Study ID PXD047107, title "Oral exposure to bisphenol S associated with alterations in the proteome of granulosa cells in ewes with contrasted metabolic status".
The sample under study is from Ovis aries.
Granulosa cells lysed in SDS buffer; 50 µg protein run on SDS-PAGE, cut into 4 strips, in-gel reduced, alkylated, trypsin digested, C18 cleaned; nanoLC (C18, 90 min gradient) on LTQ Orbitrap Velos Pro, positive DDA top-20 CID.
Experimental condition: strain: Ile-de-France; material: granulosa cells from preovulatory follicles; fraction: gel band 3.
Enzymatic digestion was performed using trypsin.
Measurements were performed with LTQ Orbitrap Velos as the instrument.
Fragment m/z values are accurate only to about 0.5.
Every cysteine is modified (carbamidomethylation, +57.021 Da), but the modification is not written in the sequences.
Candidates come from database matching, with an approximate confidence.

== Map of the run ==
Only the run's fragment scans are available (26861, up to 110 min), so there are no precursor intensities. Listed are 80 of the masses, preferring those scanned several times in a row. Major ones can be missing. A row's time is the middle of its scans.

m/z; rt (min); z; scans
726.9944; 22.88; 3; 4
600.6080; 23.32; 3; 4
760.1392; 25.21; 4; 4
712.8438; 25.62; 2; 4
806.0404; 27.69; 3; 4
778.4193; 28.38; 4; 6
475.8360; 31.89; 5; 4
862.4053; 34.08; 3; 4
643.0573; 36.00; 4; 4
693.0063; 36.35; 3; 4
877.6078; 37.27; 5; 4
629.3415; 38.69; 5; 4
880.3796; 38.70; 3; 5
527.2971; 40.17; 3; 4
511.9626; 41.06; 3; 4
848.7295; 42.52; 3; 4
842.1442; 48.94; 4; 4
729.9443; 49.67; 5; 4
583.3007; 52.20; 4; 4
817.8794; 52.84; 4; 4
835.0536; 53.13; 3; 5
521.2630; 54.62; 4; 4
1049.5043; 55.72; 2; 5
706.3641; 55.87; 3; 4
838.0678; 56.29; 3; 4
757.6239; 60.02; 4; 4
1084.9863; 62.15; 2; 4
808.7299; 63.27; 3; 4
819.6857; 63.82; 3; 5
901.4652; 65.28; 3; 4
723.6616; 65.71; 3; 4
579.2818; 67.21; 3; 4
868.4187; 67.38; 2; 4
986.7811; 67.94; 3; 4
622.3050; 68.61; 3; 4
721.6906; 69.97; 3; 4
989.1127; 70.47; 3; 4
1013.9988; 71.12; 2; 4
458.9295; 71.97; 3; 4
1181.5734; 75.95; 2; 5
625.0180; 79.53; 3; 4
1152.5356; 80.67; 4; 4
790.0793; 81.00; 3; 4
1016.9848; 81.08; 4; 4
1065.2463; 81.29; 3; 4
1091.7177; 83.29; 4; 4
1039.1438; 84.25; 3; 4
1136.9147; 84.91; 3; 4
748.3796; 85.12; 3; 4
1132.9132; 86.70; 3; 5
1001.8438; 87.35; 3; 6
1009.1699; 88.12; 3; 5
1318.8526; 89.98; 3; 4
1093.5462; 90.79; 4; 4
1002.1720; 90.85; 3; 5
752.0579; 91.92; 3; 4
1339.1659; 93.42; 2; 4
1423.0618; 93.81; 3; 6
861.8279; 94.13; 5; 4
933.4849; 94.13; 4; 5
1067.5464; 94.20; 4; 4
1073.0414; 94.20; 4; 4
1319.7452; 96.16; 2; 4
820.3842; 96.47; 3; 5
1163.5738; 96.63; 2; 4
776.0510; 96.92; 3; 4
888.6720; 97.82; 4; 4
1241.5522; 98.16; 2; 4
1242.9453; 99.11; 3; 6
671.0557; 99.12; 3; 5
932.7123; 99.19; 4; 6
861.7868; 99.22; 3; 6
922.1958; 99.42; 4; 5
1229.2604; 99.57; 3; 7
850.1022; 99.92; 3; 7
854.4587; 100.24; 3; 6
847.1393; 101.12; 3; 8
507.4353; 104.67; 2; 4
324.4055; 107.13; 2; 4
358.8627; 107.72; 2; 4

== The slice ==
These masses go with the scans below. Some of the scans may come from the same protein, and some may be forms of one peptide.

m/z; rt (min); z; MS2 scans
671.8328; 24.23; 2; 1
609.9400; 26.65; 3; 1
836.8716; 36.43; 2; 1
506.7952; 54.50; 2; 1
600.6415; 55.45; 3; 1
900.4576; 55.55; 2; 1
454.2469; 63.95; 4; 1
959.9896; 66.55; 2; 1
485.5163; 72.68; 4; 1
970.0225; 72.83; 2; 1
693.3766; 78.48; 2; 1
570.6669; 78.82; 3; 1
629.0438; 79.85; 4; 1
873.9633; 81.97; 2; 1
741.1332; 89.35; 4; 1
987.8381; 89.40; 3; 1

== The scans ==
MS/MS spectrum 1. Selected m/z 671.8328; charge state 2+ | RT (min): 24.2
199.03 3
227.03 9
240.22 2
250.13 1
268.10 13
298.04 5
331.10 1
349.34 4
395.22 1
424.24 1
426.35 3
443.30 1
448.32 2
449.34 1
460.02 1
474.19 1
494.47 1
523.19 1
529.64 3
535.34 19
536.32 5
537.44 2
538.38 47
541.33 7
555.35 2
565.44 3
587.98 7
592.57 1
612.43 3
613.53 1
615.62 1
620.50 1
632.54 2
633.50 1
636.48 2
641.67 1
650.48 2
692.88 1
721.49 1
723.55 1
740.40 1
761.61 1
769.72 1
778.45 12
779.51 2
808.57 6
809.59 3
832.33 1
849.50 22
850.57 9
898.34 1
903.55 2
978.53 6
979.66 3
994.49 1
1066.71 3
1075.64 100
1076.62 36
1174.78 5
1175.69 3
Annotated peaks: {"349.34": "y3", "448.32": "y4", "535.34": "y5", "778.45": "y7", "849.50": "y8", "978.53": "y9", "1075.64": "y10", "538.38": "y10(2+)", "1174.78": "y11", "587.98": "y11(2+)", "636.48": "y12(2+)", "268.10": "b3", "565.44": "b6", "808.57": "b8", "632.54": "y6-H2O", "240.22": "a3", "536.32": "y5 iso1", "779.51": "y7 iso1", "809.59": "b8 iso1", "850.57": "y8 iso1", "979.66": "y9 iso1", "1076.62": "y10 iso1", "1175.69": "y11 iso1"}
Best hit: APVPEAQDSVSSR 99%
Protein: Stomatin like 2 (STOML2, A0AC11ANE7)

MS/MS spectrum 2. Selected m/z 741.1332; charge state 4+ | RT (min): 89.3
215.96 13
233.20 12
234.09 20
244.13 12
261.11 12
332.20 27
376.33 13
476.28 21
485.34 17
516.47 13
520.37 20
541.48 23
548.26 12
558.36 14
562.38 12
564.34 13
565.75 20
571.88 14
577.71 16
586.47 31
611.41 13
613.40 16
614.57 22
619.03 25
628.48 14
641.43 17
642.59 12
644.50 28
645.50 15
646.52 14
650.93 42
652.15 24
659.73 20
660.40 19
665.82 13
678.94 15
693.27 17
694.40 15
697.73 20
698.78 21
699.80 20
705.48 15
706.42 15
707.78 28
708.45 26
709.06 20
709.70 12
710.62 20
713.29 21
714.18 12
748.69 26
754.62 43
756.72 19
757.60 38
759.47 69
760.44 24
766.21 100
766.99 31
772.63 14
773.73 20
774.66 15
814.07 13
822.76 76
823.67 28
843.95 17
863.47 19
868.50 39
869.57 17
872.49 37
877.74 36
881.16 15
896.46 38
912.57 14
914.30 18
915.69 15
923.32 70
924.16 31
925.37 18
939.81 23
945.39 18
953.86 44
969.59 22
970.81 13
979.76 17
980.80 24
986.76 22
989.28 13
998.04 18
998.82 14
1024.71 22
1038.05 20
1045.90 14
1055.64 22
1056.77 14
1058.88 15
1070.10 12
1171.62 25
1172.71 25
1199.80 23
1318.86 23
Annotated peaks: {"332.20": "y3", "516.47": "y5", "644.50": "y6", "759.47": "y7", "872.49": "y8", "708.45": "y13(2+)", "766.21": "y14(2+)", "822.76": "y15(2+)", "953.86": "y17(2+)", "641.43": "b5", "868.50": "b7", "969.59": "b8", "485.34": "b8(2+)", "1171.62": "b10", "586.47": "b10(2+)", "881.16": "b15(2+)", "877.74": "b23(3+)", "1055.64": "y10-H2O", "476.28": "b4-H2O", "613.40": "a5", "896.46": "y16(2+) or b24(3+)", "645.50": "y6 iso1", "760.44": "y7 iso1", "869.57": "b7 iso1", "1056.77": "y10-H2O iso1"}
Best hit: LNEHFLNTSDFLDTIKSNLDKALGQQ 90%
Protein: Isocitrate dehydrogenase [NADP] (JEQ12_007726, A0A6P3EP92)

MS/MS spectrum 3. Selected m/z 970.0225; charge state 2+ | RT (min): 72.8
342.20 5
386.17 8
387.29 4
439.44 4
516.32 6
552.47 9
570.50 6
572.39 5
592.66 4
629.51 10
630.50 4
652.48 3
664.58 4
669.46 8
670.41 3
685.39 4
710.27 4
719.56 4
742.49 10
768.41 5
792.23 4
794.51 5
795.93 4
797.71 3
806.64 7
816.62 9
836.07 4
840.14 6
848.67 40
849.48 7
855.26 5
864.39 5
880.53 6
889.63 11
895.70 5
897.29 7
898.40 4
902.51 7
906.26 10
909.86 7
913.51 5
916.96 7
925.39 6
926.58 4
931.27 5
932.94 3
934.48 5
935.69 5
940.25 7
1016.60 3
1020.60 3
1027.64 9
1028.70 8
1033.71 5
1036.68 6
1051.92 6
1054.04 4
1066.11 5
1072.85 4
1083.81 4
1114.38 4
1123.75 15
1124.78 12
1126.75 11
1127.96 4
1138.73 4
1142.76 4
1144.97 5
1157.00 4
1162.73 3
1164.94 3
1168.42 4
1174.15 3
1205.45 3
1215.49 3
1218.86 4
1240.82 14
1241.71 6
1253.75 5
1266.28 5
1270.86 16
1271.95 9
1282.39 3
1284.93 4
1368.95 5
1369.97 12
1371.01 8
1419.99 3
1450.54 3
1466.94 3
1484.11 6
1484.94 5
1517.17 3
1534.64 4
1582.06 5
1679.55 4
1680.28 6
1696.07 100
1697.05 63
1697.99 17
Annotated peaks: {"629.51": "y5", "742.49": "y6", "889.63": "y7", "1036.68": "y8", "1123.75": "y9", "1270.86": "y10", "1369.97": "y11", "570.50": "b5", "669.46": "b6", "816.62": "b7", "1696.07": "b14", "848.67": "b14(2+)", "1253.75": "y10-NH3", "1466.94": "y12-NH3", "439.44": "b4-NH3", "552.47": "b5-H2O", "652.48": "b6-NH3", "1033.71": "b9-NH3", "630.50": "y5 iso1", "670.41": "b6 iso1", "1124.78": "y9 iso1", "1271.95": "y10 iso1", "1371.01": "y11 iso1", "1697.05": "b14 iso1"}
Best hit: LVDKNVFSFFLNRDPK 99%
Protein: Cathepsin D (JEQ12_011383, A0A835ZL57)

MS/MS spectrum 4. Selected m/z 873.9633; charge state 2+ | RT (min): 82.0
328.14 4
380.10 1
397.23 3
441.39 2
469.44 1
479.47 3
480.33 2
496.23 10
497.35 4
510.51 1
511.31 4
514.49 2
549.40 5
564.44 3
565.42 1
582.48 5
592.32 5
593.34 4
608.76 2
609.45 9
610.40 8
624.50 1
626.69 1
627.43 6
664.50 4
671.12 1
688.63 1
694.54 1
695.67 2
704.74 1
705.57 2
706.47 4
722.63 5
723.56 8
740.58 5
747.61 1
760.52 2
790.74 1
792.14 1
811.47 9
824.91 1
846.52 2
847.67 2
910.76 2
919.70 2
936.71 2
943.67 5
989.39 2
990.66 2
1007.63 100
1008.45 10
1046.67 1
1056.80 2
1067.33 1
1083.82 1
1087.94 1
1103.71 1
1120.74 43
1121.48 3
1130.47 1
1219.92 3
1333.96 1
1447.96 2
Annotated peaks: {"549.40": "y4", "664.50": "y5", "811.47": "y6", "1007.63": "y8", "1120.74": "y9", "1219.92": "y10", "627.43": "b6", "740.58": "b7", "936.71": "b9", "397.23": "b4-NH3", "511.31": "b5-NH3", "609.45": "b6-H2O", "722.63": "b7-H2O", "723.56": "b7-NH3", "1008.45": "y8 iso1"}
Best hit: ISVNNVLPVFDNLM(ox)R 99%
Protein: Cathepsin D (JEQ12_011383, A0A835ZL57)

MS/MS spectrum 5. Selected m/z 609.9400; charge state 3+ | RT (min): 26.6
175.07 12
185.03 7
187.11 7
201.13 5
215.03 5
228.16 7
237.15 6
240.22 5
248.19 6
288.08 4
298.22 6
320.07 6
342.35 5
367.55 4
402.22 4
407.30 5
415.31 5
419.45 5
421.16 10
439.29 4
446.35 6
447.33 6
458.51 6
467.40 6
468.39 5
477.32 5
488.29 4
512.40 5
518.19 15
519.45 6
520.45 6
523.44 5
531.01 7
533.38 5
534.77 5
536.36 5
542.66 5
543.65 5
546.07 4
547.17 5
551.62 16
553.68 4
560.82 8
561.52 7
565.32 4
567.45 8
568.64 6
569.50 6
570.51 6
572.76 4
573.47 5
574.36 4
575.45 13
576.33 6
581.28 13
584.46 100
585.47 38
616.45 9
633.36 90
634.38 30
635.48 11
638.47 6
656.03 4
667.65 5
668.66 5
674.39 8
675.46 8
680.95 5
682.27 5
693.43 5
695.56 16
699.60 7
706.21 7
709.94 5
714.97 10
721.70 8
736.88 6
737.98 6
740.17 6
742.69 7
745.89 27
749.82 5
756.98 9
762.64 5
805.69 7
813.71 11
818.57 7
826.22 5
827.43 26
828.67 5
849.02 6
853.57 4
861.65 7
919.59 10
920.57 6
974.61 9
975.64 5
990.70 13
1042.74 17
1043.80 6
Annotated peaks: no assignments
Best hit: unknown

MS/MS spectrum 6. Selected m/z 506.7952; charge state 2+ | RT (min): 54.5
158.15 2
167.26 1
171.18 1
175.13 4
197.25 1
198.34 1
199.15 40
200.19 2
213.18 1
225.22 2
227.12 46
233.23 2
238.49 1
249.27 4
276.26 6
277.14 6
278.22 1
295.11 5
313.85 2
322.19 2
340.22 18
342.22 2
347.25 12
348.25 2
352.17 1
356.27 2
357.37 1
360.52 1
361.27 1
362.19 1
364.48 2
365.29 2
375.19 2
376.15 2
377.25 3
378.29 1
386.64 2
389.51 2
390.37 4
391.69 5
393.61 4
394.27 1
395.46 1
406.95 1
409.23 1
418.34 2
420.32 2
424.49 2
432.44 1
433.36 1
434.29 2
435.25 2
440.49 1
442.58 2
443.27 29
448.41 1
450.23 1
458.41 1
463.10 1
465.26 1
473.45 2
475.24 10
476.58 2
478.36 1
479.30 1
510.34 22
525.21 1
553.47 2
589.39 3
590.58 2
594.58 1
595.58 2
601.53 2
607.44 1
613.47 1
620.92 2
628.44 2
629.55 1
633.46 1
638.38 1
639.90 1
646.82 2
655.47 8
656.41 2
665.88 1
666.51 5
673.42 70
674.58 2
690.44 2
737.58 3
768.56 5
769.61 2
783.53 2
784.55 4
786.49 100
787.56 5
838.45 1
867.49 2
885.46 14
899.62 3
Annotated peaks: {"175.13": "y1", "276.26": "y2", "347.25": "y3", "510.34": "y4", "673.42": "y5", "786.49": "y6", "899.62": "y7", "227.12": "b2", "340.22": "b3", "666.51": "b5", "737.58": "b6", "655.47": "y5-H2O", "768.56": "y6-H2O", "199.15": "a2", "674.58": "y5 iso1", "769.61": "y6-H2O iso1", "787.56": "y6 iso1"}
Best hit: LLIYYATR 99%
Protein: Ig-like domain-containing protein (JEQ12_013894, A0A836A9I6)

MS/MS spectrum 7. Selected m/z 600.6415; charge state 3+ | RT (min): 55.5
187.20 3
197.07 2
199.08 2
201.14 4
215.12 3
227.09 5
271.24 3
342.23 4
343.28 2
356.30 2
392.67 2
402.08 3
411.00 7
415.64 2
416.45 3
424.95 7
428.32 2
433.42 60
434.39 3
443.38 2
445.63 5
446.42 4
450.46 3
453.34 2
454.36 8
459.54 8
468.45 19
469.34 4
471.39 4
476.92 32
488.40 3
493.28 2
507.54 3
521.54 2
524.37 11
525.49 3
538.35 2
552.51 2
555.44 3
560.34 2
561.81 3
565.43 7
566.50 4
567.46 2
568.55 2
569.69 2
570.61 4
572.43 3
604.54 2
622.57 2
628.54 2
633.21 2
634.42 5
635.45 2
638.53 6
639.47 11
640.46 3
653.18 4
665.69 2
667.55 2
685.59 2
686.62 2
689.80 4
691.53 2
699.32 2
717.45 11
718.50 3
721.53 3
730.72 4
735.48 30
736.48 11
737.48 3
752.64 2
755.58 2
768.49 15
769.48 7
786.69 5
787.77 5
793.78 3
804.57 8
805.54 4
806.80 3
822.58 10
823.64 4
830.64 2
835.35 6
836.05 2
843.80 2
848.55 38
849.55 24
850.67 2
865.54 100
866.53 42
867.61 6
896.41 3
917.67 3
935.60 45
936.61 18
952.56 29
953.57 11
Annotated peaks: {"524.37": "y4", "639.47": "y5", "768.49": "y6", "865.54": "y7", "433.42": "y7(2+)", "952.56": "y8", "476.92": "y8(2+)", "356.30": "b4", "471.39": "b5", "634.42": "b6", "735.48": "b7", "848.55": "b8", "935.60": "b9", "468.45": "b9(2+)", "717.45": "b7-H2O", "459.54": "b9-H2O(2+)", "525.49": "y4 iso1", "635.45": "b6 iso1", "640.46": "y5 iso1", "736.48": "b7 iso1", "769.48": "y6 iso1", "849.55": "b8 iso1", "866.53": "y7 iso1", "936.61": "b9 iso1", "953.57": "y8 iso1"}
Best hit: LGGKDYTLSPEDYTLK 99%
Protein: Cathepsin D (JEQ12_011383, A0A835ZL57)

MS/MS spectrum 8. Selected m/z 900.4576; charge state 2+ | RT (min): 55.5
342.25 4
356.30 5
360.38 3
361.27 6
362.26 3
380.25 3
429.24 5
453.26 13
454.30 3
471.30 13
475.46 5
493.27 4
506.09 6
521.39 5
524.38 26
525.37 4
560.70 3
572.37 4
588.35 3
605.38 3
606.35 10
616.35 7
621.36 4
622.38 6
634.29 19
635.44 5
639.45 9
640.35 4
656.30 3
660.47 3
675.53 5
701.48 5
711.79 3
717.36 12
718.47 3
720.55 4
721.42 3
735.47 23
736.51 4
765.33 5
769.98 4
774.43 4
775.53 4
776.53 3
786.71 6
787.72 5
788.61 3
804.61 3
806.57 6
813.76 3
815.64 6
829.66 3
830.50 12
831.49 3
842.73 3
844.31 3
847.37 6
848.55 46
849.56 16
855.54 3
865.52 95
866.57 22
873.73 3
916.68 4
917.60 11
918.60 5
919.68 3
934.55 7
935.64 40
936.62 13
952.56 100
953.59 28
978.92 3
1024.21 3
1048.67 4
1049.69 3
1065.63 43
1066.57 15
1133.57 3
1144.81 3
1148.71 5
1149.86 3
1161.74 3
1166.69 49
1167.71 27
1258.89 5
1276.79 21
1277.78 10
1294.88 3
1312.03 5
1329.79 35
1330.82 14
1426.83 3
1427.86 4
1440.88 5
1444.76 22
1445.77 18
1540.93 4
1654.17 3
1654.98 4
Same neutral mass as scan 7, in a different charge state and at about the same time. Recurring here: that scan's b6, b7, b8, b9, y4, y5, y7 and y8.
Annotated peaks: {"361.27": "y3", "524.38": "y4", "639.45": "y5", "865.52": "y7", "952.56": "y8", "1065.63": "y9", "1166.69": "y10", "1329.79": "y11", "1444.76": "y12", "356.30": "b4", "471.30": "b5", "634.29": "b6", "735.47": "b7", "848.55": "b8", "935.64": "b9", "1161.74": "b11", "1276.79": "b12", "1540.93": "b14", "621.36": "y5-H2O", "622.38": "y5-NH3", "934.55": "y8-H2O", "1048.67": "y9-NH3", "1148.71": "y10-H2O", "1426.83": "y12-H2O", "453.26": "b5-H2O", "616.35": "b6-H2O", "717.36": "b7-H2O", "830.50": "b8-H2O", "917.60": "b9-H2O", "606.35": "a6", "525.37": "y4 iso1", "635.44": "b6 iso1", "640.35": "y5 iso1", "736.51": "b7 iso1", "849.56": "b8 iso1", "866.57": "y7 iso1", "936.62": "b9 iso1", "953.59": "y8 iso1", "1049.69": "y9-NH3 iso1", "1066.57": "y9 iso1", "1149.86": "y10-H2O iso1", "1167.71": "y10 iso1", "1277.78": "b12 iso1", "1330.82": "y11 iso1", "1445.77": "y12 iso1"}
Best hit: LGGKDYTLSPEDYTLK 99%
Protein: Cathepsin D (JEQ12_011383, A0A835ZL57)

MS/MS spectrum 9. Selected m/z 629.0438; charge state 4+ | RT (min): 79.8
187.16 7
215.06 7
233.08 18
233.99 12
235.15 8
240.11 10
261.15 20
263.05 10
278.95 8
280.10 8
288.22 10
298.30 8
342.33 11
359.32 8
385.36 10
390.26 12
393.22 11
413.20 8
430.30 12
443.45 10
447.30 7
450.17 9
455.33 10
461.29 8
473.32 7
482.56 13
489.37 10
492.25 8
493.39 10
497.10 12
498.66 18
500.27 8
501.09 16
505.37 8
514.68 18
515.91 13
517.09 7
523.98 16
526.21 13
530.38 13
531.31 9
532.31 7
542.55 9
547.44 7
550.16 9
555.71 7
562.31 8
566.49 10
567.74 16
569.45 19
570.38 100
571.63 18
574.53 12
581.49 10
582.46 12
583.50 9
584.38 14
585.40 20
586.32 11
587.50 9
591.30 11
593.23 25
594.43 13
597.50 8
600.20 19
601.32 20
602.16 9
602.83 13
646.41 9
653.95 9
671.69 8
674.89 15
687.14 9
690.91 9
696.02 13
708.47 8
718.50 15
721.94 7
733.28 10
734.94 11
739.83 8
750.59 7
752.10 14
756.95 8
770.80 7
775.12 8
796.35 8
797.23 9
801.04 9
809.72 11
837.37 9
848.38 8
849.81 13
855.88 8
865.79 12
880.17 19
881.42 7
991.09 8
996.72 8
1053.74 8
Annotated peaks: no assignments
Best hit: none found

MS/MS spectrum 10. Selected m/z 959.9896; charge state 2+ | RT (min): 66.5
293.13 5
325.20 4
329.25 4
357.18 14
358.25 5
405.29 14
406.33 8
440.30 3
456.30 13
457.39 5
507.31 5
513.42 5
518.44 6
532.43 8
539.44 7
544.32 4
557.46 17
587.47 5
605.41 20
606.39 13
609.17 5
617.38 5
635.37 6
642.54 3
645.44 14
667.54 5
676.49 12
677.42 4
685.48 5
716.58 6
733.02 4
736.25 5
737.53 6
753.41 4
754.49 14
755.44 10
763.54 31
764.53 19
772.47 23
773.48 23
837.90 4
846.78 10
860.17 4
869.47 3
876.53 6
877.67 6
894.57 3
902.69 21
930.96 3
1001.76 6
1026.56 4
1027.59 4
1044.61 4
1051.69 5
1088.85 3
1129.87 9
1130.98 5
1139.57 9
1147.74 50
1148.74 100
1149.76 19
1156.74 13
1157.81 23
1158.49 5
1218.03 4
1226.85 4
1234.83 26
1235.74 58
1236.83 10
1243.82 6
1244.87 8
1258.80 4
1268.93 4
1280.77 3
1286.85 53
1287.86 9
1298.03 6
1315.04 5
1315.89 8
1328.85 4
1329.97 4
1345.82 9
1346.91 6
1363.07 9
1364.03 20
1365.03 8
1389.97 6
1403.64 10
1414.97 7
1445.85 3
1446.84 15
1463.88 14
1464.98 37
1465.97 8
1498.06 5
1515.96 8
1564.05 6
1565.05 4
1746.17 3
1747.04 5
Annotated peaks: {"405.29": "y3", "518.44": "y4", "605.41": "y5", "676.49": "y6", "763.54": "y7", "876.53": "y8", "1147.74": "y11", "1234.83": "y12", "1463.88": "y14", "902.69": "y17(2+)", "357.18": "b3", "456.30": "b4", "557.46": "b5", "685.48": "b6", "772.47": "b7", "869.47": "b8", "1156.74": "b11", "1243.82": "b12", "587.47": "y5-H2O", "1345.82": "y13-NH3", "1445.85": "y14-H2O", "1446.84": "y14-NH3", "539.44": "b5-H2O", "667.54": "b6-H2O", "754.49": "b7-H2O", "1026.56": "b10-NH3", "329.25": "a3", "358.25": "b3 iso1", "457.39": "b4 iso1", "677.42": "y6 iso1", "764.53": "y7 iso1", "1346.91": "y13-NH3 iso1"}
Best hit: DIQVTQSPSSLSASLTER 99%
Protein: Ig-like domain-containing protein (JEQ12_013894, A0A836A9I6)

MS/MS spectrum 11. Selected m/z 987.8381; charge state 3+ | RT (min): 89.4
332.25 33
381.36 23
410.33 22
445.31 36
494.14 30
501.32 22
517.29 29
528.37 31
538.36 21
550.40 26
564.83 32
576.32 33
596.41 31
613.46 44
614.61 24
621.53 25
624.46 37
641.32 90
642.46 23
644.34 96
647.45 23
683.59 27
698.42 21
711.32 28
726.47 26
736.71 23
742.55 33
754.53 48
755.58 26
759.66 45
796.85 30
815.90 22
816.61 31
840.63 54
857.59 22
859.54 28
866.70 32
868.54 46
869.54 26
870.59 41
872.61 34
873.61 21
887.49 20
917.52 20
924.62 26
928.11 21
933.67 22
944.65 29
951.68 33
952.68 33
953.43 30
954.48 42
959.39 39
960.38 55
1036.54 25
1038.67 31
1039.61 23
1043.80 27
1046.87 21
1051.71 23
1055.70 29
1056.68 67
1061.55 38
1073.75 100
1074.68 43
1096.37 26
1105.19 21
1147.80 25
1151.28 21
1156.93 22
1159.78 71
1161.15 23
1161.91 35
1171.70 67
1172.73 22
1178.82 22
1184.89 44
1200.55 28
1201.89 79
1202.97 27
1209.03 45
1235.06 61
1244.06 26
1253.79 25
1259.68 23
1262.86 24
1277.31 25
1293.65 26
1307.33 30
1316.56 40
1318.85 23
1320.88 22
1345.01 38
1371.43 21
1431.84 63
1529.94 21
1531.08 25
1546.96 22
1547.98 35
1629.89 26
Same neutral mass as scan 2, in a different charge state and at about the same time. Recurring here: scan 2's b5, b7, b10, y3, y7 and y8.
Annotated peaks: {"332.25": "y3", "445.31": "y4", "759.66": "y7", "872.61": "y8", "1073.75": "y10", "1201.89": "y11", "1531.08": "y14", "1161.15": "y21(2+)", "1235.06": "y22(2+)", "641.32": "b5", "754.53": "b6", "868.54": "b7", "1056.68": "b9", "1171.70": "b10", "1318.85": "b11", "1431.84": "b12", "1546.96": "b13", "1159.78": "b20(2+)", "1055.70": "y10-H2O", "1629.89": "b14-H2O", "1038.67": "b9-H2O or y19-H2O(2+)", "642.46": "b5 iso1", "755.58": "b6 iso1", "869.54": "b7 iso1", "873.61": "y8 iso1", "1074.68": "y10 iso1", "1172.73": "b10 iso1", "1202.97": "y11 iso1"}
Best hit: LNEHFLNTSDFLDTIKSNLDKALGQQ 99%
Protein: Isocitrate dehydrogenase [NADP] (JEQ12_007726, A0A6P3EP92)

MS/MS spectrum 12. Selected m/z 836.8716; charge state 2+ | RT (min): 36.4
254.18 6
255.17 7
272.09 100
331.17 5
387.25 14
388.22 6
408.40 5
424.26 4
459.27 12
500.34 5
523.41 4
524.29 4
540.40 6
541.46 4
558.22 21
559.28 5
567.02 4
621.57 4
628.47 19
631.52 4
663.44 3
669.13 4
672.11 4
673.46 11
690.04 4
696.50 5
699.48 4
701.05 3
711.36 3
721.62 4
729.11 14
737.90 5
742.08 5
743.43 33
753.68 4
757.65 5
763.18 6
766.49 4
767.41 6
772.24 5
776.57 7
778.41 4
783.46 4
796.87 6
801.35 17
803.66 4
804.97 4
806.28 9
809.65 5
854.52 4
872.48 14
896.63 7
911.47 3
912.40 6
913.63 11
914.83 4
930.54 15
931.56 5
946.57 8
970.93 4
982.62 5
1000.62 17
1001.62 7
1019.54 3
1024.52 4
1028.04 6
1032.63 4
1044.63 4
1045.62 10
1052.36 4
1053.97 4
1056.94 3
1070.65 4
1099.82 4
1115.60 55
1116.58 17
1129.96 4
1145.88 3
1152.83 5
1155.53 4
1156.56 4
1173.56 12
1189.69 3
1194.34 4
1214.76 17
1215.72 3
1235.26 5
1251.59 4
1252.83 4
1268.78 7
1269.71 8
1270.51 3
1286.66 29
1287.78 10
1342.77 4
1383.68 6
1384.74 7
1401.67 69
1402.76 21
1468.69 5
Annotated peaks: {"272.09": "y2", "387.25": "y3", "500.34": "y4", "628.47": "y5", "743.43": "y6", "872.48": "y7", "1000.62": "y8", "1115.60": "y9", "1214.76": "y10", "1342.77": "y11", "729.11": "y12(2+)", "331.17": "b3", "459.27": "b4", "673.46": "b6", "801.35": "b7", "930.54": "b8", "1045.62": "b9", "1173.56": "b10", "1286.66": "b11", "1401.67": "b12", "854.52": "y7-H2O", "982.62": "y8-H2O", "540.40": "b5-H2O", "783.46": "b7-H2O", "912.40": "b8-H2O", "1155.53": "b10-H2O", "1269.71": "b11-NH3", "1383.68": "b12-H2O", "1384.74": "b12-NH3", "558.22": "b5 or y9(2+)", "931.56": "b8 iso1", "1001.62": "y8 iso1", "1116.58": "y9 iso1", "1215.72": "y10 iso1", "1270.51": "b11-NH3 iso1", "1287.78": "b11 iso1", "1402.76": "b12 iso1"}
Best hit: DTNQVDQEDQLDPR 99%
Protein: Uncharacterized protein (PROC, A0AC11ET15)

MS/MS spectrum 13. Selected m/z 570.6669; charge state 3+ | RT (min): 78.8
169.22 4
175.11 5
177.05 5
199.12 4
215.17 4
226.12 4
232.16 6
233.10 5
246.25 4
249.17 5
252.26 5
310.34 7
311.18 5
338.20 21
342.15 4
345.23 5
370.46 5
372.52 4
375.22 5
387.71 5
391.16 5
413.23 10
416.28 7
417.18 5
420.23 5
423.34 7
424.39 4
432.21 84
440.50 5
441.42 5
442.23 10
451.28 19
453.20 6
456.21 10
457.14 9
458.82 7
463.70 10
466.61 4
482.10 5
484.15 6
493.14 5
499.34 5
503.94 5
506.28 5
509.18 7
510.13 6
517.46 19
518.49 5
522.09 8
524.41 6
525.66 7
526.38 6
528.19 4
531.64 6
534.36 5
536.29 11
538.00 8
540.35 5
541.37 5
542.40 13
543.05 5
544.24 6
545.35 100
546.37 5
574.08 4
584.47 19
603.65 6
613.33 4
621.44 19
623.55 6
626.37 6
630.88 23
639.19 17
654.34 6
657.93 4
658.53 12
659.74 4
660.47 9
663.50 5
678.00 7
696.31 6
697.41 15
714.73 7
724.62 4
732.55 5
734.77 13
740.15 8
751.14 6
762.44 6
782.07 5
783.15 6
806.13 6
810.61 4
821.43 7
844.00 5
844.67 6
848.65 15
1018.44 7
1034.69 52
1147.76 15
Annotated peaks: {"246.25": "y2", "375.22": "y3", "432.21": "y4", "545.35": "y5", "658.53": "y6", "621.44": "y11(2+)", "734.77": "y13(2+)", "654.34": "b6", "338.20": "b3-H2O", "451.28": "b4-H2O", "1034.69": "b9-H2O", "1147.76": "b10-H2O", "630.88": "b11-H2O(2+)", "215.17": "a2", "546.37": "y5 iso1"}
Best hit: EILLKGPDWILGEVK 99%
Protein: NADH dehydrogenase [ubiquinone] flavoprotein 1, mitochondrial (JEQ12_011320, A0A835ZPN7)

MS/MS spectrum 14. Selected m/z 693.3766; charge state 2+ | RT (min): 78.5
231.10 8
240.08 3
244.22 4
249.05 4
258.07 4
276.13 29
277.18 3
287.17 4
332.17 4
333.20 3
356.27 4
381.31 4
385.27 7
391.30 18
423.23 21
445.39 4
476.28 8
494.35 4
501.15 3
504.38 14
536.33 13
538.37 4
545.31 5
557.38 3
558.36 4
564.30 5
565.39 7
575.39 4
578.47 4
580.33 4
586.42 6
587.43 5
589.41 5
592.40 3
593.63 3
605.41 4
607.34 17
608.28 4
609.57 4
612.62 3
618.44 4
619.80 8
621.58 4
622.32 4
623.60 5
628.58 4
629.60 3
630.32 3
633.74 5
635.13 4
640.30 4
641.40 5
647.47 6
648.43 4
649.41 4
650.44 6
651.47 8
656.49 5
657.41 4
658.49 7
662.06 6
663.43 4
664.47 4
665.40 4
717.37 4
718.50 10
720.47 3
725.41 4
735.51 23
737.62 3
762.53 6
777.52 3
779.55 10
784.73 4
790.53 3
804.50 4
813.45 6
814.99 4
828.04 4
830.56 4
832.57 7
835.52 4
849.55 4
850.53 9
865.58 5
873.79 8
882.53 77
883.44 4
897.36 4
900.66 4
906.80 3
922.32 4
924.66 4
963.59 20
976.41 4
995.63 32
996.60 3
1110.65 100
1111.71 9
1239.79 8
Annotated peaks: {"276.13": "y2", "423.23": "y3", "536.33": "y4", "607.34": "y5", "735.51": "y6", "882.53": "y7", "995.63": "y8", "1110.65": "y9", "391.30": "b3", "504.38": "b4", "651.47": "b5", "779.55": "b6", "850.53": "b7", "963.59": "b8", "1239.79": "b10", "589.41": "y5-H2O", "718.50": "y6-NH3", "762.53": "b6-NH3", "832.57": "b7-H2O", "476.28": "a4", "608.28": "y5 iso1", "883.44": "y7 iso1", "996.60": "y8 iso1", "1111.71": "y9 iso1"}
Best hit: FKDIFQAIFEK 99%
Protein: Isocitrate dehydrogenase [NADP] (JEQ12_007726, A0A6P3EP92)

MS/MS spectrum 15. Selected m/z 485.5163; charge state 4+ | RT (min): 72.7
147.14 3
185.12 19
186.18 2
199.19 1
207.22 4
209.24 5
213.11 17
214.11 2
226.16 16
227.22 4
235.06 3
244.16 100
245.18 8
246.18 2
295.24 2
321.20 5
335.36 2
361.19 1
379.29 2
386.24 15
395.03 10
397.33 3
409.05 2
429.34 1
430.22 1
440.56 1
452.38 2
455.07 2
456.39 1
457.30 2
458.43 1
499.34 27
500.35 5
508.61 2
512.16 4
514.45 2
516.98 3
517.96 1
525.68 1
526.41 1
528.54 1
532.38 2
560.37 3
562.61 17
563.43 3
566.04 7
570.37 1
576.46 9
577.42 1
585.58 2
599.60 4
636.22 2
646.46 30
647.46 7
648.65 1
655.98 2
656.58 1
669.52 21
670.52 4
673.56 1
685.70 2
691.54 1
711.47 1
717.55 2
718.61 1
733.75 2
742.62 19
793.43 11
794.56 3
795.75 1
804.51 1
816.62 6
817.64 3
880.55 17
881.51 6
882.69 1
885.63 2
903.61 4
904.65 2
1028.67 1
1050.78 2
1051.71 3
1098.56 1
Annotated peaks: {"147.14": "y1", "244.16": "y2", "562.61": "y9(2+)", "636.22": "y10(2+)", "685.70": "y11(2+)", "576.46": "y14(3+)", "213.11": "b2", "669.52": "b6", "816.62": "b7", "409.05": "b7(2+)", "903.61": "b8", "452.38": "b8(2+)", "599.60": "b10(2+)", "226.16": "y2-H2O", "185.12": "a2", "742.62": "y6 or y12(2+)", "670.52": "b6 iso1", "817.64": "b7 iso1", "904.65": "b8 iso1"}
Best hit: LVDKNVFSFFLNRDPK 99%
Protein: Cathepsin D (JEQ12_011383, A0A835ZL57)

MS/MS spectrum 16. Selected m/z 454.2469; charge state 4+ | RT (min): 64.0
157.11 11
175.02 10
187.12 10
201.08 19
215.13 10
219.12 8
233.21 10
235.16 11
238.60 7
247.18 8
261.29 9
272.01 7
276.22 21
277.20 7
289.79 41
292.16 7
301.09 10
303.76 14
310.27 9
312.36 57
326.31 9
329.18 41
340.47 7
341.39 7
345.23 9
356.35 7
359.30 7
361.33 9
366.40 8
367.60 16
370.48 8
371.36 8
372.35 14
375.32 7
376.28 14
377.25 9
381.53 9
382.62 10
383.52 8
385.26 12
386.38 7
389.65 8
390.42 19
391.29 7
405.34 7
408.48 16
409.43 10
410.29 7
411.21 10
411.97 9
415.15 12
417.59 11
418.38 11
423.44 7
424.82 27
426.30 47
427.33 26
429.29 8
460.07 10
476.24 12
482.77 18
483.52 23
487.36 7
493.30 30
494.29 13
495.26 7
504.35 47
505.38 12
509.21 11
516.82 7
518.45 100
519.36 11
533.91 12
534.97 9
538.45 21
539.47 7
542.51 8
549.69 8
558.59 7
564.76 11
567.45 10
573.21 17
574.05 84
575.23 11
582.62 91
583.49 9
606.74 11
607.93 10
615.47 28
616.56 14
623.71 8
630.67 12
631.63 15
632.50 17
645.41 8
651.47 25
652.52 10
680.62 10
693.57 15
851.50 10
Relative to scan 14, the neutral mass is about 428.22 Da heavier. Recurring here: scan 14's b4 and b5. Shifted by that mass: scan 14's y3 to 851.50 (y6 here).
Annotated peaks: {"310.27": "y2", "851.50": "y6", "518.45": "y8(2+)", "582.62": "y9(2+)", "276.22": "b2", "504.35": "b4", "651.47": "b5", "326.31": "b5(2+)", "390.42": "b6(2+)", "292.16": "y2-H2O", "429.29": "y3-H2O", "487.36": "b4-NH3", "505.38": "b4 iso1", "652.52": "b5 iso1"}
Best hit: FKDIFQAIFEKHYK 95%
Protein: Isocitrate dehydrogenase [NADP] (JEQ12_007726, A0A6P3EP92)

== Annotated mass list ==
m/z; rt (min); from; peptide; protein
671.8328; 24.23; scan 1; APVPEAQDSVSSR; STOML2
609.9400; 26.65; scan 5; unknown; -
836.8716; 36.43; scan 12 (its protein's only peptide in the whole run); DTNQVDQEDQLDPR; PROC (rests on one peptide)
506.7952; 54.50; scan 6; LLIYYATR; Ig-like domain-containing protein (A0A836A9I6)
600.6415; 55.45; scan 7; LGGKDYTLSPEDYTLK; Cathepsin D (A0A835ZL57)
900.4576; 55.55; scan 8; LGGKDYTLSPEDYTLK; Cathepsin D (A0A835ZL57)
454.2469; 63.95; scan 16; FKDIFQAIFEKHYK; Isocitrate dehydrogenase [NADP] (A0A6P3EP92)
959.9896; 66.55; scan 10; DIQVTQSPSSLSASLTER; Ig-like domain-containing protein (A0A836A9I6)
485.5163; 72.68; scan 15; LVDKNVFSFFLNRDPK; Cathepsin D (A0A835ZL57)
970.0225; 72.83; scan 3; LVDKNVFSFFLNRDPK; Cathepsin D (A0A835ZL57)
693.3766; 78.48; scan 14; FKDIFQAIFEK; Isocitrate dehydrogenase [NADP] (A0A6P3EP92)
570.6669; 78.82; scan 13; EILLKGPDWILGEVK; NADH dehydrogenase [ubiquinone] flavoprotein 1, mitochondrial (A0A835ZPN7)
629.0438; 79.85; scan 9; unknown; -
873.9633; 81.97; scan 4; ISVNNVLPVFDNLM(ox)R; Cathepsin D (A0A835ZL57)
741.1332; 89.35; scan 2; LNEHFLNTSDFLDTIKSNLDKALGQQ; Isocitrate dehydrogenase [NADP] (A0A6P3EP92)
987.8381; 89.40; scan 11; LNEHFLNTSDFLDTIKSNLDKALGQQ; Isocitrate dehydrogenase [NADP] (A0A6P3EP92)

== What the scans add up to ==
- Scans 2, 11, 14 and 16: 3 peptides of Isocitrate dehydrogenase [NADP] (JEQ12_007726, A0A6P3EP92). These scans cover residues 262-275 and 427-452 of its 452 residues.
- Scans 3, 4, 7, 8 and 15: 3 peptides of Cathepsin D (JEQ12_011383, A0A835ZL57). These scans cover residues 206-220, 223-238 and 342-357 of its 603 residues.
- Scans 6 and 10: 2 peptides of Ig-like domain-containing protein (JEQ12_013894, A0A836A9I6). These scans cover residues 183-200 and 228-235 of its 285 residues.